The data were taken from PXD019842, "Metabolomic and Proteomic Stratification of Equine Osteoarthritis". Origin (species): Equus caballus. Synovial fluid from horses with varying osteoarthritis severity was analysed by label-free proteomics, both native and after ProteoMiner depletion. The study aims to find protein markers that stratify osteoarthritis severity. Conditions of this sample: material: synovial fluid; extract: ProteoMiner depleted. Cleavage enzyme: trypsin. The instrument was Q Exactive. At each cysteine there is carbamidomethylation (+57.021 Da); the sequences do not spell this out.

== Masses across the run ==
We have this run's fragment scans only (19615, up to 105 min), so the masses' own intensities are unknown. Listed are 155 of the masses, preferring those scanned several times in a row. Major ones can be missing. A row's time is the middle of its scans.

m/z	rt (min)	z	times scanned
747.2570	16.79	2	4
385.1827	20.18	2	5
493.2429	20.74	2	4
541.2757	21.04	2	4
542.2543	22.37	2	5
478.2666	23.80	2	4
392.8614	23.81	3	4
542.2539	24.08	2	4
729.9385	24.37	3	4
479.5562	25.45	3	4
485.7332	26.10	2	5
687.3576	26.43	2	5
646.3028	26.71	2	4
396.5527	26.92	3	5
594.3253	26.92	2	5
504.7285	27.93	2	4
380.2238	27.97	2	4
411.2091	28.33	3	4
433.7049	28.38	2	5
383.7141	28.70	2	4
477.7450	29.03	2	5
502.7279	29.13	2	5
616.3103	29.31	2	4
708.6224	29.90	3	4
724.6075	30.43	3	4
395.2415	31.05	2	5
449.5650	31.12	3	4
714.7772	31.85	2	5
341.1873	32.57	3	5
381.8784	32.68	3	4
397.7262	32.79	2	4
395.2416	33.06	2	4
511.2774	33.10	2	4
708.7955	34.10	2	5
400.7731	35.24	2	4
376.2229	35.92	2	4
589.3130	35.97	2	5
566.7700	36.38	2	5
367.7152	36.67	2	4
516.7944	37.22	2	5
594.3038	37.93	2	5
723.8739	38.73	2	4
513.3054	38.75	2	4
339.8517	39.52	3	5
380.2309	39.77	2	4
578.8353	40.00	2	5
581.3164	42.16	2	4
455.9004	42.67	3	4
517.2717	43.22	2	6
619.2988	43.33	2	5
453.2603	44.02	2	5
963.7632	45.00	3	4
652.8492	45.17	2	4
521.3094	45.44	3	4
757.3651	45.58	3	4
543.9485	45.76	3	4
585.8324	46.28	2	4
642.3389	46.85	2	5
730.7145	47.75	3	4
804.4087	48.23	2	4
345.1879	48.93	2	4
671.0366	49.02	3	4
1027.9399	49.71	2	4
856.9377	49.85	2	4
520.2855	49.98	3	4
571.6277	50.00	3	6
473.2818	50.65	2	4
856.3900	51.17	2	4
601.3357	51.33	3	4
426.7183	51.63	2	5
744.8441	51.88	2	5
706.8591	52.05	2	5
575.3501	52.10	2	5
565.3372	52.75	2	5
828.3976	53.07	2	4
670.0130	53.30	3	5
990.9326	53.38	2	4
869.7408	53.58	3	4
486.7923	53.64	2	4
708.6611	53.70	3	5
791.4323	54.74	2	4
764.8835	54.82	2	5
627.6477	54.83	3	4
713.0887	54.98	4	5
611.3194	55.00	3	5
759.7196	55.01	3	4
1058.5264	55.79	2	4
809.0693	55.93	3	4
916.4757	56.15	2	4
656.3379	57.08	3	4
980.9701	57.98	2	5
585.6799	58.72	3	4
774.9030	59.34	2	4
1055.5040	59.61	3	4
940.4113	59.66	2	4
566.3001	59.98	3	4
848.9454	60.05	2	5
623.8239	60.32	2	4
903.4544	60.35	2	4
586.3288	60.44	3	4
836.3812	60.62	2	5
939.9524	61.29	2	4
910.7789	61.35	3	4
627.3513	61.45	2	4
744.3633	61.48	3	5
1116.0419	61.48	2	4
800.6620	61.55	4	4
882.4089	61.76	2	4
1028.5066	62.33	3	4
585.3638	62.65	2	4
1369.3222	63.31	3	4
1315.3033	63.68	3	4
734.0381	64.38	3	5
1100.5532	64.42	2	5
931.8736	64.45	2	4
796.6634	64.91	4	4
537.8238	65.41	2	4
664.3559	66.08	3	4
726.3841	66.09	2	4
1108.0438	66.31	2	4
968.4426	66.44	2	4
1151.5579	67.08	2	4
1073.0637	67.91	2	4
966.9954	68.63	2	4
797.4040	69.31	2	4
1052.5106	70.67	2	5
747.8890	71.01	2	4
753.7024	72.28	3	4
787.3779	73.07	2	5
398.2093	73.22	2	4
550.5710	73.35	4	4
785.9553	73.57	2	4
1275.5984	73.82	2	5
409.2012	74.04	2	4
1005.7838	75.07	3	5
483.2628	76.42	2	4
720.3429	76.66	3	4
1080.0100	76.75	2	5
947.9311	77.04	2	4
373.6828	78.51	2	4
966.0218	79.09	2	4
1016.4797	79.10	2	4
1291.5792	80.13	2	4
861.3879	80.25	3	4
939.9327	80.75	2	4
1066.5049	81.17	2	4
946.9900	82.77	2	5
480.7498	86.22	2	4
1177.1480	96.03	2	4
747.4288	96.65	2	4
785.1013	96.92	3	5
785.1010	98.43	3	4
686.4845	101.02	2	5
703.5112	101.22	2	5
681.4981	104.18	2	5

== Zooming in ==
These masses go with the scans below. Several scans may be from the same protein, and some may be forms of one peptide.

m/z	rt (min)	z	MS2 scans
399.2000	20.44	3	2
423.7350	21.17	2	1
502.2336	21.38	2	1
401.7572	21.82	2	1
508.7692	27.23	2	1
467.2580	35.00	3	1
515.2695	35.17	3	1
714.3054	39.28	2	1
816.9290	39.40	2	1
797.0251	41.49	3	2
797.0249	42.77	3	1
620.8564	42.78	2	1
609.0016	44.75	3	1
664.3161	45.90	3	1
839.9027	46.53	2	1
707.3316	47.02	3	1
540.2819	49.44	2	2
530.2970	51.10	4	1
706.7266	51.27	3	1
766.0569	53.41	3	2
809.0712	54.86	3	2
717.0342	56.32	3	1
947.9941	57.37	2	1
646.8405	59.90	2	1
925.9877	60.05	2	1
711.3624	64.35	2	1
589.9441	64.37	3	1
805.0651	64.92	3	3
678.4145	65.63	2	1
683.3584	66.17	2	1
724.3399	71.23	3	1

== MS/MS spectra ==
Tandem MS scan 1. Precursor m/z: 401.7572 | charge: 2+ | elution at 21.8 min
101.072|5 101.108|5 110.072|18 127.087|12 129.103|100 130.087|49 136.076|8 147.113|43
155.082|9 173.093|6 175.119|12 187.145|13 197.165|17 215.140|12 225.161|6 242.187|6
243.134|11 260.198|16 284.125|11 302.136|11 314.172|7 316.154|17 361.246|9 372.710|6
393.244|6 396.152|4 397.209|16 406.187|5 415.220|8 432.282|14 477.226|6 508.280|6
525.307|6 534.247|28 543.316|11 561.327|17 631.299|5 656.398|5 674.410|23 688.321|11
Ion assignments:
- y1, 147.113
- y2, 260.198
- y3, 361.246
- y4, 432.282
- y5, 561.327
- y6, 674.410
- b2, 242.187
- b5, 543.316
- b6, 656.398
- y1-H2O, 129.103
- y1-NH3, 130.087
- b2-NH3, 225.161
- b5-H2O, 525.307
- a1, 101.108
- precursor-NH3(2+), 393.244
- EAT-H2O internal, 284.125
- EAT internal, 302.136
- LEA internal, 314.172
- LEAT internal, 415.220
Match: KLEATIK
Chance of being right: 0.99
Protein: Thioredoxin (TXN, O97508)

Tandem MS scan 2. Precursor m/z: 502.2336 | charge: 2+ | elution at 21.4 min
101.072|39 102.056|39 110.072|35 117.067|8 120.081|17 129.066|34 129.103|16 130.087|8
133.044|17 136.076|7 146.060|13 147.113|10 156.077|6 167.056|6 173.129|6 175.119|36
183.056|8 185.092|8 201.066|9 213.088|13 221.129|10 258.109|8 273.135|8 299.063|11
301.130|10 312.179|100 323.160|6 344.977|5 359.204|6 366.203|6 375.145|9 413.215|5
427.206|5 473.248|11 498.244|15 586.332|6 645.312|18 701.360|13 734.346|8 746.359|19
Ion assignments:
- y1, 175.119
- y2, 312.179
- y3, 427.206
- y4, 498.244
- y5, 645.312
- y5(2+), 323.160
- y6, 746.359
- b2, 129.066
- b3, 258.109
- a2, 101.072
- imm E, 102.056
- imm H, 110.072
- imm F, 120.081
Match: GAETFADHR
Chance of being right: 0.99
Protein: Talin 1 (TLN1, A0A9L0T6A2)

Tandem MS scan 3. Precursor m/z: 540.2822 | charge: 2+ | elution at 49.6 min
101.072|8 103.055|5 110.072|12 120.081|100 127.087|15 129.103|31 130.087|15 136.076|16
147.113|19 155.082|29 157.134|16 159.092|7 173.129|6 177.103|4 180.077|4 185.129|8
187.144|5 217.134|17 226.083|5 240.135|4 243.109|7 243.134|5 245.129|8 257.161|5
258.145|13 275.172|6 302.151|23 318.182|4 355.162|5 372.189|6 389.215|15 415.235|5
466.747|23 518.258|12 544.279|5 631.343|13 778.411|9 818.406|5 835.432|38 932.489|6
Ion assignments:
- y1, 147.113
- y2, 275.172
- y3, 389.215
- y4, 518.258
- y5, 631.343
- y6, 778.411
- y7, 835.432
- y8, 932.489
- y8(2+), 466.747
- b2, 245.129
- b3, 302.151
- y1-H2O, 129.103
- y1-NH3, 130.087
- y2-H2O, 257.161
- y2-NH3, 258.145
- y3-NH3, 372.189
- y7-NH3, 818.406
- a2, 217.134
- PG-CO internal, 127.087
- PG internal, 155.082
- NQ internal, 243.109
- LE internal, 243.134
- GFL internal, 318.182
- PGFL internal, 415.235
- PGFLE internal, 544.279
- imm Q, 101.072
- imm F, 120.081
Match: FPGFLENQK
Chance of being right: 0.99
Protein: Protein S100-A10 (A0A9L0TBL5)

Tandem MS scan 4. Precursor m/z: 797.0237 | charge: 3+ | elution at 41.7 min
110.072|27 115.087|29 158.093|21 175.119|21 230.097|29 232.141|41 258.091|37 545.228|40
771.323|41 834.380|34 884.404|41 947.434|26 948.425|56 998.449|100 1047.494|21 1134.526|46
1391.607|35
Ion assignments:
- y1, 175.119
- y2, 232.141
- y7, 834.380
- y8, 948.425
- y9, 1047.494
- y10, 1134.526
- y12, 1391.607
- b4, 545.228
- b6, 771.323
- b7, 884.404
- b8, 998.449
- y1-NH3, 158.093
- PC-CO internal, 230.097
- PC internal, 258.091
Match: NCRNPELNPCSVNAQ[Deamidated]CIEGR
Chance of being right: 0.85
Protein: Thrombospondin-4 (THBS4, F7E0P3)

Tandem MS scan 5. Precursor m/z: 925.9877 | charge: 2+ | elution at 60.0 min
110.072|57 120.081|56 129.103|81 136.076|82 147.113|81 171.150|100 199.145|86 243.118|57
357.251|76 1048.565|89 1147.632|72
Ion assignments:
- y1, 147.113
- y3, 357.251
- y9, 1048.565
- y10, 1147.632
- b2, 199.145
- y1-H2O, 129.103
- a2, 171.150
- imm F, 120.081
Match: VVGSDM[Oxidation]VVTVEFTNPLK
Chance of being right: 0.90
Protein: Coagulation factor XIII A chain (F13A1, F6UZI2)

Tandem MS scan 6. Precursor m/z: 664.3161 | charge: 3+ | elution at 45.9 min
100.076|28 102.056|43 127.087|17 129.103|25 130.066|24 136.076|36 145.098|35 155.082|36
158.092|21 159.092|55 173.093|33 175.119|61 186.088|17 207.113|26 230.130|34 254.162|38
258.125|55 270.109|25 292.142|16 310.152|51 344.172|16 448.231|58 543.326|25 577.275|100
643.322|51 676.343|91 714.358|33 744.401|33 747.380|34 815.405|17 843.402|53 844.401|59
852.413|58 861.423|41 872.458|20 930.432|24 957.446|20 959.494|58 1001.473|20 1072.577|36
Ion assignments:
- y1, 175.119
- y3, 448.231
- y4, 577.275
- y5, 676.343
- y6, 747.380
- y7, 861.423
- y14(2+), 852.413
- b2, 173.093
- b8, 930.432
- b9, 1001.473
- y1-NH3, 158.092
- y2-NH3, 344.172
- y7-NH3, 844.401
- b2-H2O, 155.082
- b3-H2O, 270.109
- a2, 145.098
- NA internal, 186.088
- PR internal, 254.162
- PRPYE internal, 643.322
- PRPYEA internal, 714.358
- imm E, 102.056
- imm Y, 136.076
- imm W, 159.092
Match: ATDPRPYEAENAVESWR
Chance of being right: 0.99
Protein: F-actin-capping protein subunit alpha-2 (CAPZA2, Q2QLA8)

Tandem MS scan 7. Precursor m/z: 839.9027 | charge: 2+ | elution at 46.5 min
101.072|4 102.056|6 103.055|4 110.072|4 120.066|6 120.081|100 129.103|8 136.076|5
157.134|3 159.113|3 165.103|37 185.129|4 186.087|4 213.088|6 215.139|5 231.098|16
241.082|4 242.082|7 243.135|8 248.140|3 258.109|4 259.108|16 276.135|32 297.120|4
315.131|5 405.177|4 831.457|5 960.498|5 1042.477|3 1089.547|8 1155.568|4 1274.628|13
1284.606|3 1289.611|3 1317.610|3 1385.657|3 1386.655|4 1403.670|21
Ion assignments:
- y1, 120.066
- y7, 831.457
- y8, 960.498
- y9, 1089.547
- y11, 1274.628
- y12, 1403.670
- b2, 276.135
- b3, 405.177
- b11, 1317.610
- y1-H2O, 102.056
- y2-H2O, 231.098
- y12-H2O, 1385.657
- y12-NH3, 1386.655
- b2-NH3, 259.108
- a2, 248.140
- a11, 1289.611
- LA-CO internal, 157.134
- LA internal, 185.129
- GQ internal, 186.087
- LE-CO internal, 215.139
- LE internal, 243.135
- QE internal, 258.109
- QEG-H2O internal, 297.120
- QEG internal, 315.131
- imm Q, 101.072
- imm F, 120.081
Match: FQEGQEEERLALET
Chance of being right: 0.99
Protein: Coagulation factor XIII A chain (F13A1, F6UZI2)

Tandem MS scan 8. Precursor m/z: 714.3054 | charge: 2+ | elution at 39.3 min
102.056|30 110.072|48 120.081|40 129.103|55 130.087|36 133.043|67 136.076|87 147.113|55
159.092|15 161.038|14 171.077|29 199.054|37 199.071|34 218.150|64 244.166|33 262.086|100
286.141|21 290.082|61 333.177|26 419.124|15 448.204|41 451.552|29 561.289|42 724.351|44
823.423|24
Ion assignments:
- y1, 147.113
- y2, 218.150
- y3, 333.177
- y4, 448.204
- y5, 561.289
- y6, 724.351
- y7, 823.423
- b2, 290.082
- b3, 419.124
- y1-H2O, 129.103
- y1-NH3, 130.087
- a1, 133.043
- a2, 262.086
- DAV internal, 286.141
- imm E, 102.056
- imm Y, 136.076
Match: CEEDAVYLDDAK
Chance of being right: 0.99
Protein: Coagulation factor XIII A chain (F13A1, F6UZI2)

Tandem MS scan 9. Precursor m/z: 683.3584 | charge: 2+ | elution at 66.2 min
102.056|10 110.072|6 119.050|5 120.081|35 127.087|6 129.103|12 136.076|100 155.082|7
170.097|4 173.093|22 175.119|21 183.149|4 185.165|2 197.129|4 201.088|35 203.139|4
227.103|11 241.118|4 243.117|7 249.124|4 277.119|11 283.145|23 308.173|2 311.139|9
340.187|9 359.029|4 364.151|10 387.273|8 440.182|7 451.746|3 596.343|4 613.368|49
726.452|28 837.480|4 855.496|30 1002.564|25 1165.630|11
Ion assignments:
- y1, 175.119
- y3, 387.273
- y5, 613.368
- y6, 726.452
- y7, 855.496
- y8, 1002.564
- y9, 1165.630
- b2, 201.088
- b3, 364.151
- y5-NH3, 596.343
- y7-H2O, 837.480
- a2, 173.093
- PE internal, 227.103
- FE-CO internal, 249.124
- FE internal, 277.119
- YF-CO internal, 283.145
- YF internal, 311.139
- ELP internal, 340.187
- EYF internal, 440.182
- imm E, 102.056
- imm F, 120.081
- imm Y, 136.076
Match: AEYFELPELVR
Chance of being right: 0.99
Protein: Potassium channel tetramerization domain containing 12 (KCTD12, A0A5F5PZS2)

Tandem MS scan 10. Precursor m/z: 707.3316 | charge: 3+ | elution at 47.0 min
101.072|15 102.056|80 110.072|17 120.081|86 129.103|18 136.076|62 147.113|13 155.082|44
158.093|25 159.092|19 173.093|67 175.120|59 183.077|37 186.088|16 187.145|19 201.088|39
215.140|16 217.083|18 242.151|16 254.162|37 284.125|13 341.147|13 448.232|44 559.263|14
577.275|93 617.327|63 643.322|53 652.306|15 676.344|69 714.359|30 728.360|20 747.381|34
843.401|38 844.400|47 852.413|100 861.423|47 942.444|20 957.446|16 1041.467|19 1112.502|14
Against scan 6, the neutral mass is about 129.05 Da heavier. The peaks in common include that scan's y1, y3, y4, y5, y6, y7 and y14(2+).
Ion assignments:
- y1, 175.120
- y3, 448.232
- y4, 577.275
- y5, 676.344
- y6, 747.381
- y7, 861.423
- y14(2+), 852.413
- b2, 201.088
- y1-NH3, 158.093
- y4-H2O, 559.263
- y7-NH3, 844.400
- b2-H2O, 183.077
- b3-H2O, 284.125
- b6-H2O, 652.306
- b9-H2O, 1041.467
- b10-H2O, 1112.502
- a1, 102.056
- a2, 173.093
- NA internal, 186.088
- TD internal, 217.083
- PR internal, 254.162
- PRPYE internal, 643.322
- PRPYEA internal, 714.359
- imm Y, 136.076
- imm W, 159.092
Match: EATDPRPYEAENAVESWR
Chance of being right: 0.90
Protein: F-actin-capping protein subunit alpha-2 (CAPZA2, Q2QLA8)

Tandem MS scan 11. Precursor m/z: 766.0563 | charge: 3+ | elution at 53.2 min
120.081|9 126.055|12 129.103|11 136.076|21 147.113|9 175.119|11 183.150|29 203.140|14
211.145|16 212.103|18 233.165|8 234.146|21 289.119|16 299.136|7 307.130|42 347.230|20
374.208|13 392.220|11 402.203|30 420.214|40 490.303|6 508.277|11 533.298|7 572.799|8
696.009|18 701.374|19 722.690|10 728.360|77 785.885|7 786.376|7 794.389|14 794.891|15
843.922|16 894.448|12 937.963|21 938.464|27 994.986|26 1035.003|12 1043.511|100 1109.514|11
Ion assignments:
- y1, 175.119
- y6, 701.374
- y9(2+), 508.277
- y10(2+), 572.799
- y13(2+), 794.389
- y14(2+), 843.922
- y15(2+), 894.448
- y16(2+), 937.963
- y17(2+), 994.986
- y18(2+), 1043.511
- y18(3+), 696.009
- y19(3+), 728.360
- b2, 211.145
- y18-NH3(2+), 1035.003
- a2, 183.150
- PNS internal, 299.136
- y13(2+) isotope, 794.891
- y16(2+) isotope, 938.464
Match: IPPNSTVQWEEASRPWVSGR
Chance of being right: 0.99
Protein: Coagulation factor XIII A chain (F13A1, F6UZI2)

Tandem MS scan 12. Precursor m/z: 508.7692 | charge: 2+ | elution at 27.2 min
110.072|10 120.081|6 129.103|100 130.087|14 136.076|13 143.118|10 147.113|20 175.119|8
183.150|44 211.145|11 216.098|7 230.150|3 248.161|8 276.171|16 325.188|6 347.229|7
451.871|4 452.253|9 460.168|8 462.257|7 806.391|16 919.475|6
Ion assignments:
- y1, 147.113
- y2, 248.161
- y3, 347.229
- y4, 462.257
- y7, 806.391
- y8, 919.475
- b2, 211.145
- b3, 325.188
- y1-H2O, 129.103
- y1-NH3, 130.087
- y2-H2O, 230.150
- a2, 183.150
- NT internal, 216.098
- NTED internal, 460.168
Match: PLNTEDVTK
Chance of being right: 0.99
Protein: Coagulation factor XIII A chain (F13A1, F6UZI2)

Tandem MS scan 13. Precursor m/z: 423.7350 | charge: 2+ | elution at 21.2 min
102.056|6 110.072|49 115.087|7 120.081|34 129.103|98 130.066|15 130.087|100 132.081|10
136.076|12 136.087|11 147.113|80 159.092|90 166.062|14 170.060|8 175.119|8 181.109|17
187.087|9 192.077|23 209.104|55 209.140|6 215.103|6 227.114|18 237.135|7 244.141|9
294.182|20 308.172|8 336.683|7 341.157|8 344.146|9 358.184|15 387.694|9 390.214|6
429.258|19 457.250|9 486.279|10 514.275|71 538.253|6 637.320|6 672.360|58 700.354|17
Ion assignments:
- y1, 147.113
- y3, 390.214
- b2, 244.141
- b3, 358.184
- b4, 457.250
- b5, 514.275
- b6, 700.354
- y1-H2O, 129.103
- y1-NH3, 130.087
- b2-NH3, 227.114
- b3-NH3, 341.157
- a4, 429.258
- a5, 486.279
- a6, 672.360
- imm W, 159.092
Match: SRNVGWK
Chance of being right: 0.95
Protein: Thrombospondin-4 (THBS4, F7E0P3)

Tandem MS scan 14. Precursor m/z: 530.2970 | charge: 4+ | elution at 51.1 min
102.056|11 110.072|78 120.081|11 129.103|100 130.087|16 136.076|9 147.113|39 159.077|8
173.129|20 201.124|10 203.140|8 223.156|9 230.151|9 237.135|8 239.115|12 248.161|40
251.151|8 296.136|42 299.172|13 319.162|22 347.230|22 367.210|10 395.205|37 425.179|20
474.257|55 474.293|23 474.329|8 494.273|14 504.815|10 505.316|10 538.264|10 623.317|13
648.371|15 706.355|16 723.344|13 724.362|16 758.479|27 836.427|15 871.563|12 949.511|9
Ion assignments:
- y1, 147.113
- y2, 248.161
- y3, 347.230
- y7, 758.479
- y8, 871.563
- y9(2+), 504.815
- y12(2+), 648.371
- b2, 159.077
- b3, 296.136
- b4, 395.205
- b5, 494.273
- b6, 623.317
- b7, 724.362
- y1-H2O, 129.103
- y1-NH3, 130.087
- y2-H2O, 230.151
- b7-H2O, 706.355
- a4, 367.210
- TV-CO internal, 173.129
- TV internal, 201.124
- HI-CO internal, 223.156
- HV internal, 237.135
- TH internal, 239.115
- HI internal, 251.151
- IGQ internal, 299.172
- DATH internal, 425.179
- imm E, 102.056
- imm H, 110.072
- y9(2+) isotope, 505.316
Match: GTHVVETVDATHIGQLIVTK
Chance of being right: 0.99
Protein: Coagulation factor XIII A chain (F13A1, F6UZI2)

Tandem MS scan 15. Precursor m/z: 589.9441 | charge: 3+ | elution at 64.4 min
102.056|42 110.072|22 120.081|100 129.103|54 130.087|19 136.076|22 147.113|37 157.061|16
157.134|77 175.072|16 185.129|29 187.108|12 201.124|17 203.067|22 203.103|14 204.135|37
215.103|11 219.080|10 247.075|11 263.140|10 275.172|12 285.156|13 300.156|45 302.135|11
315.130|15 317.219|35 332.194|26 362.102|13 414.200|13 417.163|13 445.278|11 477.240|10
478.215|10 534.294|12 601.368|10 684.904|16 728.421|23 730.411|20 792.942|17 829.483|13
Ion assignments:
- y1, 147.113
- y2, 204.135
- y3, 317.219
- y6, 601.368
- y7, 730.411
- y8, 829.483
- b2, 203.067
- b3, 302.135
- b4, 417.163
- y1-H2O, 129.103
- y1-NH3, 130.087
- y2-NH3, 187.108
- a2, 175.072
- NAV internal, 285.156
- ENA internal, 315.130
- DMD internal, 362.102
- VENA internal, 414.200
- imm E, 102.056
- imm F, 120.081
Match: SDVDMDFEVENAVLGK
Chance of being right: 0.99
Protein: Coagulation factor XIII A chain (F13A1, F6UZI2)

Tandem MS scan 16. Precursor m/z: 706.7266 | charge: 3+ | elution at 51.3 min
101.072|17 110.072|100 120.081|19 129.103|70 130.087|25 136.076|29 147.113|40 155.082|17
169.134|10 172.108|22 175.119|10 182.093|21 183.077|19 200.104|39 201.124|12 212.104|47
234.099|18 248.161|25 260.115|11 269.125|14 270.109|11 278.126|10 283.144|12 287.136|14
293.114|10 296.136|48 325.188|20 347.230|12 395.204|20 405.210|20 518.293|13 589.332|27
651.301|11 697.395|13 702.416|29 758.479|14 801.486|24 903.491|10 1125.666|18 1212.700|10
The same neutral mass as scan 14, in a different charge state and at about the same time. The peaks in common include that scan's b3, b4, y1, y2, y3 and y7.
Ion assignments:
- y1, 147.113
- y2, 248.161
- y3, 347.230
- y7, 758.479
- b3, 296.136
- b4, 395.204
- y1-H2O, 129.103
- y1-NH3, 130.087
- b3-H2O, 278.126
- imm Q, 101.072
- imm H, 110.072
Match: GTHVVETVDATHIGQLIVTK
Chance of being right: 0.90
Protein: Coagulation factor XIII A chain (F13A1, F6UZI2)

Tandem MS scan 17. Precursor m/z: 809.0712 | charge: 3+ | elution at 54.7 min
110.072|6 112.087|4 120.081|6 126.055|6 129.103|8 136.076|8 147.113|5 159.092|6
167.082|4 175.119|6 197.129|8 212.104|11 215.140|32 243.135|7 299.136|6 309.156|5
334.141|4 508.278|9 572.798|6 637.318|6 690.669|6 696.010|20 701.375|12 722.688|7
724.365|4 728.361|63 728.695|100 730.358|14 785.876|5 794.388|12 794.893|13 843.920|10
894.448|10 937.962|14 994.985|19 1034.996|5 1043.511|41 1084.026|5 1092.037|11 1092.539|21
Against scan 11, the neutral mass is about 129.04 Da heavier. The peaks in common include that scan's y13(2+), y14(2+), y15(2+), y16(2+), y17(2+), y18(2+), y18(3+) and y19(3+).
Ion assignments:
- y1, 175.119
- y6, 701.375
- y9(2+), 508.278
- y10(2+), 572.798
- y11(2+), 637.318
- y12(2+), 730.358
- y13(2+), 794.388
- y14(2+), 843.920
- y15(2+), 894.448
- y16(2+), 937.962
- y17(2+), 994.985
- y18(2+), 1043.511
- y18(3+), 696.010
- y19(2+), 1092.037
- y19(3+), 728.361
- b2, 243.135
- y13-NH3(2+), 785.876
- y18-NH3(2+), 1034.996
- a2, 215.140
- PN internal, 212.104
- PNS internal, 299.136
- PPN internal, 309.156
- imm R-NH3, 112.087
- imm W, 159.092
- y19(3+) isotope, 728.695
- y13(2+) isotope, 794.893
- y19(2+) isotope, 1092.539
Match: EIPPNSTVQWEEASRPWVSGR
Chance of being right: 0.99
Protein: Coagulation factor XIII A chain (F13A1, F6UZI2)

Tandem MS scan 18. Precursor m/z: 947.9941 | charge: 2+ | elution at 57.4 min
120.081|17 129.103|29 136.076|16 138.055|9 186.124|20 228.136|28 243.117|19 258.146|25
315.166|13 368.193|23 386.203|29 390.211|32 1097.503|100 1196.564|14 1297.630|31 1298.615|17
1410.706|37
Ion assignments:
- y3, 390.211
- y9, 1097.503
- y10, 1196.564
- y11, 1297.630
- y12, 1410.706
- b2, 228.136
- b3, 315.166
- b4, 386.203
- b4-H2O, 368.193
- SAV internal, 258.146
- imm F, 120.081
- imm Y, 136.076
Match: VQSAVITVPAYFNDSQR
Chance of being right: 0.99
Protein: a variant or close relative of Heat shock cognate 71 kDa protein (HSPA8, A2Q0Z1)

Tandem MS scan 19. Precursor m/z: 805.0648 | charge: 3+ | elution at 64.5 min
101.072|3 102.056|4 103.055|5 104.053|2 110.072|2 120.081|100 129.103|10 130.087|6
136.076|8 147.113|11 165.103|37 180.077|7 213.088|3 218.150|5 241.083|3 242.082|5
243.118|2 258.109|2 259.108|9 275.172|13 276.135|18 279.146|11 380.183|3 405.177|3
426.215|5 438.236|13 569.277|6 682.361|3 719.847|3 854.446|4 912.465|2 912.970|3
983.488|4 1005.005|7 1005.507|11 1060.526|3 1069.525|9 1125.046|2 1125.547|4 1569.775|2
Compared with scan 7, the neutral mass is about 734.38 Da heavier. Shared peaks include scan 7's b2 and b3. Shifted by that mass: scan 7's y1 to 854.446 (y8 here).
Ion assignments:
- y1, 147.113
- y2, 218.150
- y3, 275.172
- y4, 438.236
- y5, 569.277
- y6, 682.361
- y8, 854.446
- y9, 983.488
- y16(2+), 912.465
- y18(2+), 1005.005
- y19(2+), 1069.525
- b2, 276.135
- b3, 405.177
- y1-H2O, 129.103
- y1-NH3, 130.087
- y19-H2O(2+), 1060.526
- b2-NH3, 259.108
- QE internal, 258.109
- imm Q, 101.072
- imm E, 102.056
- imm M, 104.053
- imm F, 120.081
- imm Y, 136.076
- y16(2+) isotope, 912.970
- y18(2+) isotope, 1005.507
Match: FQEGQEEERLALETALMYGAK
Chance of being right: 0.99
Protein: Coagulation factor XIII A chain (F13A1, F6UZI2)

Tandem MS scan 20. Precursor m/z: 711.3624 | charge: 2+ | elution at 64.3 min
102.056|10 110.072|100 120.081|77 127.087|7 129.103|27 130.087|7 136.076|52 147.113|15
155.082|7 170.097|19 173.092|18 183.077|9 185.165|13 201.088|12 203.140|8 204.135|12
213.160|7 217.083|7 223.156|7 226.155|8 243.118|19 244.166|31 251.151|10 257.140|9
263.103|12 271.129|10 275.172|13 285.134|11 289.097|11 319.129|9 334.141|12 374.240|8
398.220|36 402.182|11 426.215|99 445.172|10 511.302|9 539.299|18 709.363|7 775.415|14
Ion assignments:
- y1, 147.113
- y2, 204.135
- y3, 275.172
- y4, 374.240
- y7, 775.415
- b2, 201.088
- y1-H2O, 129.103
- y1-NH3, 130.087
- b2-H2O, 183.077
- b4-H2O, 445.172
- a1, 102.056
- a2, 173.092
- AFD internal, 334.141
- ICQ internal, 402.182
- imm F, 120.081
Match: EAFDAICQLVAGK
Chance of being right: 0.99
Protein: Tubulin polymerization-promoting protein family member 3 (TPPP3, A0A9L0T629)

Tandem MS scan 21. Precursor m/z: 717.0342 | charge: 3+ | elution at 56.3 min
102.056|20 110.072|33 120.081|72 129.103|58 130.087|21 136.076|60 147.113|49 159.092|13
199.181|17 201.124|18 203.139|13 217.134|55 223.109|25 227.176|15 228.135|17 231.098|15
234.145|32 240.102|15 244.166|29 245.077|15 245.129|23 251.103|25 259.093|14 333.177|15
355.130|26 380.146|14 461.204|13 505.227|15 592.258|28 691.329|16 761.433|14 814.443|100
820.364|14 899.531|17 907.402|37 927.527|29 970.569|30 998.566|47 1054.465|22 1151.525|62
Ion assignments:
- y1, 147.113
- y3, 333.177
- y5, 505.227
- y6, 592.258
- y7, 691.329
- y8, 820.364
- y9, 907.402
- y10, 1054.465
- y11, 1151.525
- b7, 814.443
- b8, 927.527
- b9, 998.566
- y1-H2O, 129.103
- y1-NH3, 130.087
- a8, 899.531
- a9, 970.569
- IL-CO internal, 199.181
- LS internal, 201.124
- PF-CO internal, 217.134
- IL internal, 227.176
- NL internal, 228.135
- PF internal, 245.129
- PFSE internal, 461.204
- imm E, 102.056
- imm F, 120.081
Match: TREILSNLAPFSEVSGDGEK
Chance of being right: 0.99
Protein: DENN domain containing 10 (DENND10, A0A9L0SGZ1)

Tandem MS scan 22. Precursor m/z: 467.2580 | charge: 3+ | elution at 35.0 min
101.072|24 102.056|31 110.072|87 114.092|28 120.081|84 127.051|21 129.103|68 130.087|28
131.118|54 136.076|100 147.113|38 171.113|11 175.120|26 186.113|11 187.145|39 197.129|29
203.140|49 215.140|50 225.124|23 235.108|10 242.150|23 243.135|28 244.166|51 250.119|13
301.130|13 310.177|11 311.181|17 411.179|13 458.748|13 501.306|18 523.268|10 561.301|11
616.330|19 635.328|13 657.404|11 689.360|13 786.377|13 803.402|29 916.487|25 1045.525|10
Ion assignments:
- y1, 147.113
- y4, 561.301
- y5, 689.360
- y6, 803.402
- y7, 916.487
- y7(2+), 458.748
- y8, 1045.525
- y8(2+), 523.268
- b2, 242.150
- y1-H2O, 129.103
- y1-NH3, 130.087
- y6-NH3, 786.377
- y10-NH3(2+), 635.328
- b2-NH3, 225.124
- imm Q, 101.072
- imm E, 102.056
Match: LQLELNQEREK
Chance of being right: 0.99
Protein: Rho-associated protein kinase (ROCK1, F6XUQ9)

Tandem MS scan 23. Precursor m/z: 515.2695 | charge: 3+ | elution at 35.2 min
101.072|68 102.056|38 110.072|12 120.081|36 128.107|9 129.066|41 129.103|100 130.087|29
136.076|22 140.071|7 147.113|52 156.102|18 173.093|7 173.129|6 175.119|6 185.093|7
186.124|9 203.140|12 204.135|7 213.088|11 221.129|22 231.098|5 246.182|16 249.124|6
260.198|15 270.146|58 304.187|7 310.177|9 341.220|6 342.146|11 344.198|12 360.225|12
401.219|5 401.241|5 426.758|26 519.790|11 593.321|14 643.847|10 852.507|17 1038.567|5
Compared with scan 2, this peptide measures about 540.33 Da heavier. Shared peaks include scan 2's b2. Shifted by that mass, divided by the ion's charge: scan 2's y2 to 852.507 (y7 here), y4 to 1038.567 (y9 here), y5(2+) to 593.321 (y10(2+) here).
Ion assignments:
- y1, 147.113
- y2, 260.198
- y7, 852.507
- y7(2+), 426.758
- y9, 1038.567
- y9(2+), 519.790
- y10(2+), 593.321
- y11(2+), 643.847
- b2, 129.066
- y1-H2O, 129.103
- y1-NH3, 130.087
- a2, 101.072
- ET-H2O internal, 213.088
- TF-CO internal, 221.129
- ET internal, 231.098
- TF internal, 249.124
- imm E, 102.056
- imm H, 110.072
- imm F, 120.081
Match: GAETFADHREGILK
Chance of being right: 0.99
Protein: Talin 1 (TLN1, A0A9L0T6A2)

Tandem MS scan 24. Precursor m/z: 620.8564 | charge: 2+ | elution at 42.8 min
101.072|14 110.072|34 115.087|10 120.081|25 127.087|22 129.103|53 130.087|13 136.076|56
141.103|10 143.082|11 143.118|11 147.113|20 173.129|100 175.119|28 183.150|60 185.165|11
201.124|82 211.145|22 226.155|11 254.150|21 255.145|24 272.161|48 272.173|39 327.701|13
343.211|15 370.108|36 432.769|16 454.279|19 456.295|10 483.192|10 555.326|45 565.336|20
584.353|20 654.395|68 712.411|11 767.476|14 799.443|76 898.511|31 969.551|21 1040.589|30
Ion assignments:
- y1, 175.119
- y2, 272.173
- y3, 343.211
- y4, 456.295
- y5, 584.353
- y6, 712.411
- y7, 799.443
- y10, 1040.589
- b2, 201.124
- b3, 272.161
- b9, 898.511
- b10, 969.551
- y2-NH3, 255.145
- b3-H2O, 254.150
- a2, 173.129
- AA-CO internal, 115.087
- AA internal, 143.082
- imm Q, 101.072
Match: SLAAVSQQLAPR
Chance of being right: 0.99
Protein: Talin 1 (TLN1, A0A9L0T6A2)

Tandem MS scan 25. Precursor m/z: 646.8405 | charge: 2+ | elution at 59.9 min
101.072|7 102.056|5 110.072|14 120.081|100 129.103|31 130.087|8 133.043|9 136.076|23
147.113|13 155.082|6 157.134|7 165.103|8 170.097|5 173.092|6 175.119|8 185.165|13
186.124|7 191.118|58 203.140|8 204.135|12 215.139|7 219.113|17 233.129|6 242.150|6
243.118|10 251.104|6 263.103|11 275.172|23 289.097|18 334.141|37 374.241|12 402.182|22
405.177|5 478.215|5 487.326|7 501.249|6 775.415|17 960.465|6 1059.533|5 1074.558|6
Relative to scan 20, this peptide measures about 129.04 Da lighter. The peaks in common include scan 20's y1, y2, y3, y4 and y7.
Ion assignments:
- y1, 147.113
- y2, 204.135
- y3, 275.172
- y4, 374.241
- y5, 487.326
- y7, 775.415
- y10, 1074.558
- b2, 219.113
- b3, 334.141
- b4, 405.177
- y1-H2O, 129.103
- y1-NH3, 130.087
- y2-H2O, 186.124
- a2, 191.118
- QL internal, 242.150
- FD internal, 263.103
- CQ internal, 289.097
- ICQ internal, 402.182
- CQLV internal, 501.249
- imm Q, 101.072
- imm F, 120.081
- imm C(cam), 133.043
Match: AFDAICQLVAGK
Chance of being right: 0.99
Protein: Tubulin polymerization-promoting protein family member 3 (TPPP3, A0A9L0T629)

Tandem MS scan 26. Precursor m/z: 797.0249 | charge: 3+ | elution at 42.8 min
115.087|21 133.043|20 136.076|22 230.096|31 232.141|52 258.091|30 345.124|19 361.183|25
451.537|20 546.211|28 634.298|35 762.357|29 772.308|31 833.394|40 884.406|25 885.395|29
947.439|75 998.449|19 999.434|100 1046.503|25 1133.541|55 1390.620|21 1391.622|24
Ion assignments:
- y2, 232.141
- y3, 361.183
- y5, 634.298
- y6, 762.357
- y7, 833.394
- y8, 947.439
- y9, 1046.503
- y10, 1133.541
- y12, 1390.620
- b4, 546.211
- b6, 772.308
- b7, 885.395
- b8, 999.434
- PC-CO internal, 230.096
- PC internal, 258.091
- PCS internal, 345.124
- imm C(cam), 133.043
- y12 isotope, 1391.622
Match: NCRN[Deamidated]PELNPCSVNAQCIEGR
Chance of being right: 0.60
Could also be: N[Deamidated]CRNPELNPCSVNAQCIEGR (0.35)
Protein: Thrombospondin-4 (THBS4, F7E0P3)

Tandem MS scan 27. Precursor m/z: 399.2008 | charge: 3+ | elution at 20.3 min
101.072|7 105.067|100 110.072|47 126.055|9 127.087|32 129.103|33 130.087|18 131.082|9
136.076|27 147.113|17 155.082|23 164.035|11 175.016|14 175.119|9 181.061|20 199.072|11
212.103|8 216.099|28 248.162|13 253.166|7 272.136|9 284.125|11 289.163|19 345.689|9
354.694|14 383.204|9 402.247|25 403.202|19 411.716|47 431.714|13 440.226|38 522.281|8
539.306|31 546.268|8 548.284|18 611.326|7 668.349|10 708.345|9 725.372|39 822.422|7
Ion assignments:
- y2, 289.163
- y3, 402.247
- y4, 539.306
- y5, 668.349
- y6, 725.372
- y7, 822.422
- y7(2+), 411.716
- y8(2+), 440.226
- b2, 216.099
- y2-NH3, 272.136
- y4-NH3, 522.281
- y6-NH3, 708.345
- y7-NH3(2+), 403.202
- y8-NH3(2+), 431.714
- y10-NH3(2+), 546.268
- b2-NH3, 199.072
- GP-CO internal, 127.087
- GP internal, 155.082
- GPG internal, 212.103
- PGE internal, 284.125
- imm Q, 101.072
- imm H, 110.072
Match: SQTGPGEHLRN
Chance of being right: 0.99
Protein: Thrombospondin-4 (THBS4, F7E0P3)

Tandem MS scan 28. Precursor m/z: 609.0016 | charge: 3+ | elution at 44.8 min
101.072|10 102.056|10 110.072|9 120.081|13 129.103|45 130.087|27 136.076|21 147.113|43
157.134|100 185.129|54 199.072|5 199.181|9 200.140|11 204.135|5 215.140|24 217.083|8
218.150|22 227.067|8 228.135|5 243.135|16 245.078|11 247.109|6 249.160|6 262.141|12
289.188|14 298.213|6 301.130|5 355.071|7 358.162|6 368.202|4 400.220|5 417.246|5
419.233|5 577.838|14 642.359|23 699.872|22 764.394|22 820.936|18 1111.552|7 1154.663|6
Ion assignments:
- y1, 147.113
- y2, 218.150
- y3, 289.188
- y4, 417.246
- y12, 1154.663
- y12(2+), 577.838
- y13(2+), 642.359
- y14(2+), 699.872
- y15(2+), 764.394
- y16(2+), 820.936
- b2, 185.129
- b3, 298.213
- y1-H2O, 129.103
- y1-NH3, 130.087
- y2-H2O, 200.140
- y4-NH3, 400.220
- a2, 157.134
- LE-CO internal, 215.140
- ED-CO internal, 217.083
- ED-H2O internal, 227.067
- LE internal, 243.135
- ED internal, 245.078
- LED internal, 358.162
- imm Q, 101.072
- imm E, 102.056
Match: ALLEDEGGSGRPLLQAAK
Chance of being right: 0.99
Protein: Talin 1 (TLN1, A0A9L0T6A2)

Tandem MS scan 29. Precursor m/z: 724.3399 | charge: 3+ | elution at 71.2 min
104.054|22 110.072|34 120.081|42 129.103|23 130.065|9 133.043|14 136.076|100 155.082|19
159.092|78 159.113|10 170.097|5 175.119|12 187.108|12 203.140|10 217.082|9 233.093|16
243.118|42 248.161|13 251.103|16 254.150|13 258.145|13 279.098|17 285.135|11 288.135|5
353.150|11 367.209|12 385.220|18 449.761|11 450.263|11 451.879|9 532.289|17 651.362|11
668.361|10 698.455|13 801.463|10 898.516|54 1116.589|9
Ion assignments:
- y2, 248.161
- y3, 385.220
- y4, 532.289
- y7, 801.463
- y8, 898.516
- y8(2+), 449.761
- y10, 1116.589
- b2, 279.098
- y1-H2O, 129.103
- y3-H2O, 367.209
- a2, 251.103
- PG internal, 155.082
- SE internal, 217.082
- PGV internal, 254.150
- FH internal, 285.135
- WT internal, 288.135
- PGVIFH internal, 651.362
- imm M, 104.054
- imm H, 110.072
- imm F, 120.081
- imm C(cam), 133.043
- imm Y, 136.076
- imm W, 159.092
- y8(2+) isotope, 450.263
Match: YDWTSELCSMPGVIFHTK
Chance of being right: 0.90
Protein: C-C motif chemokine (F6RLX6)

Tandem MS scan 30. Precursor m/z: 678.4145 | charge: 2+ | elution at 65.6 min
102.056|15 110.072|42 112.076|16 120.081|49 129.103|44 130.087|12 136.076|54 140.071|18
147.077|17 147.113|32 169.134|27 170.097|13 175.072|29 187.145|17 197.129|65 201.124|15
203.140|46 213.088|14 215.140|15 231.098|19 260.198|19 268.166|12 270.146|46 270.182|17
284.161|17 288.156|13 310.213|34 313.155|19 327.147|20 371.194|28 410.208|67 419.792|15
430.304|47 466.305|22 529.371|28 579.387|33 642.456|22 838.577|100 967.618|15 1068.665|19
Ion assignments:
- y1, 147.113
- y2, 260.198
- y4, 430.304
- y5, 529.371
- y6, 642.456
- y8, 838.577
- y8(2+), 419.792
- y9, 967.618
- y10, 1068.665
- b2, 175.072
- b3, 288.156
- y1-H2O, 129.103
- y1-NH3, 130.087
- b3-H2O, 270.146
- b4-H2O, 371.194
- a2, 147.077
- IVG internal, 270.182
- PVI internal, 310.213
- PVIVG internal, 466.305
- PVIVGL internal, 579.387
- imm E, 102.056
Match: SSLTEPVIVGLLK
Chance of being right: 0.99
Protein: Serine/threonine-protein phosphatase 2A 56 kDa regulatory subunit (PPP2R5D, A0A9L0S711)

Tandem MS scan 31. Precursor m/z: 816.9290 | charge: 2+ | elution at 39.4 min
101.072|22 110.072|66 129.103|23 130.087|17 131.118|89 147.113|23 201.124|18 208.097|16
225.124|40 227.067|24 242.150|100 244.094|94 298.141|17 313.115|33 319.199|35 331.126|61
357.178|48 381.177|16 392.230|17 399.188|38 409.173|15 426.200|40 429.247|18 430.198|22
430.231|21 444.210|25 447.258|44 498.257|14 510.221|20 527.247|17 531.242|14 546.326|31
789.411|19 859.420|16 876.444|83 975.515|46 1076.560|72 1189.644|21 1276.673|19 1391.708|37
Ion assignments:
- y1, 147.113
- y3, 319.199
- y4, 447.258
- y5, 546.326
- y7, 789.411
- y8, 876.444
- y9, 975.515
- y10, 1076.560
- y11, 1189.644
- y12, 1276.673
- y13, 1391.708
- b2, 242.150
- b3, 357.178
- b4, 444.210
- y1-H2O, 129.103
- y1-NH3, 130.087
- y2-NH3, 201.124
- y4-H2O, 429.247
- y4-NH3, 430.231
- y8-NH3, 859.420
- b2-NH3, 225.124
- b4-H2O, 426.200
- QD internal, 244.094
- QDS-H2O internal, 313.115
- QDS internal, 331.126
- VSNE internal, 430.198
- imm Q, 101.072
Match: IQDSLTVSNEVQTAK
Chance of being right: 0.99
Protein: F-actin-capping protein subunit alpha-2 (CAPZA2, Q2QLA8)

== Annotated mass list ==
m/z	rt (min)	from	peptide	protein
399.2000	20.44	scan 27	SQTGPGEHLRN	THBS4
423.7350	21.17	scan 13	SRNVGWK	THBS4
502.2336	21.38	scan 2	GAETFADHR	TLN1
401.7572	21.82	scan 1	KLEATIK	TXN
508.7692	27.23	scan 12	PLNTEDVTK	F13A1
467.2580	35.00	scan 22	LQLELNQEREK	ROCK1
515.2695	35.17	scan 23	GAETFADHREGILK	TLN1
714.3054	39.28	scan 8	CEEDAVYLDDAK	F13A1
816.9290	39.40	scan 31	IQDSLTVSNEVQTAK	CAPZA2
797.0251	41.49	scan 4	NCRNPELNPCSVNAQ[Deamidated]CIEGR	THBS4
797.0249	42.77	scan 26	NCRN[Deamidated]PELNPCSVNAQCIEGR (site uncertain)	THBS4
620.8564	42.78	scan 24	SLAAVSQQLAPR	TLN1
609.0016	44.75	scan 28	ALLEDEGGSGRPLLQAAK	TLN1
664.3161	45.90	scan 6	ATDPRPYEAENAVESWR	CAPZA2
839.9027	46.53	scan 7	FQEGQEEERLALET	F13A1
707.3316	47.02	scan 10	EATDPRPYEAENAVESWR	CAPZA2
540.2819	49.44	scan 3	FPGFLENQK	Protein S100-A10 (A0A9L0TBL5)
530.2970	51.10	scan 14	GTHVVETVDATHIGQLIVTK	F13A1
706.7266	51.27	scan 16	GTHVVETVDATHIGQLIVTK	F13A1
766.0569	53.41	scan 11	IPPNSTVQWEEASRPWVSGR	F13A1
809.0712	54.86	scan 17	EIPPNSTVQWEEASRPWVSGR	F13A1
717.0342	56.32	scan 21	TREILSNLAPFSEVSGDGEK	DENND10
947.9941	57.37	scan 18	VQSAVITVPAYFNDSQR	a variant or close relative of HSPA8
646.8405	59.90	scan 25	AFDAICQLVAGK	TPPP3
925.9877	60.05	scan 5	VVGSDM[Oxidation]VVTVEFTNPLK	F13A1
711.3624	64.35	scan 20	EAFDAICQLVAGK	TPPP3
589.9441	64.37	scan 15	SDVDMDFEVENAVLGK	F13A1
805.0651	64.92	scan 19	FQEGQEEERLALETALMYGAK	F13A1
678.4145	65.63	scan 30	SSLTEPVIVGLLK	PPP2R5D
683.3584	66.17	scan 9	AEYFELPELVR	KCTD12
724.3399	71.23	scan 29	YDWTSELCSMPGVIFHTK	C-C motif chemokine (F6RLX6)

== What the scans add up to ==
- Scans 2, 23, 24 and 28: 4 peptides of Talin 1 (TLN1, A0A9L0T6A2). These scans cover residues 596-613, 1679-1690 and 2008-2021 of its 2644 residues.
- Scans 4, 13, 26 and 27: 3 peptides of Thrombospondin-4 (THBS4, F7E0P3). These scans cover residues 423-442, 841-851 and 870-876 of its 961 residues.
- Scans 5, 7, 8, 11, 12, 14, 15, 16, 17 and 19: 9 peptides of Coagulation factor XIII A chain (F13A1, F6UZI2). These scans cover residues 189-200, 449-468, 484-504, 506-514, 517-532, 642-658 and 683-703 of its 732 residues.
- Scans 6, 10 and 31: 3 peptides of F-actin-capping protein subunit alpha-2 (CAPZA2, Q2QLA8). These scans cover residues 104-121 and 212-226 of its 286 residues.
- Scans 20 and 25: 2 peptides of Tubulin polymerization-promoting protein family member 3 (TPPP3, A0A9L0T629). These scans cover residues 148-160 of its 230 residues.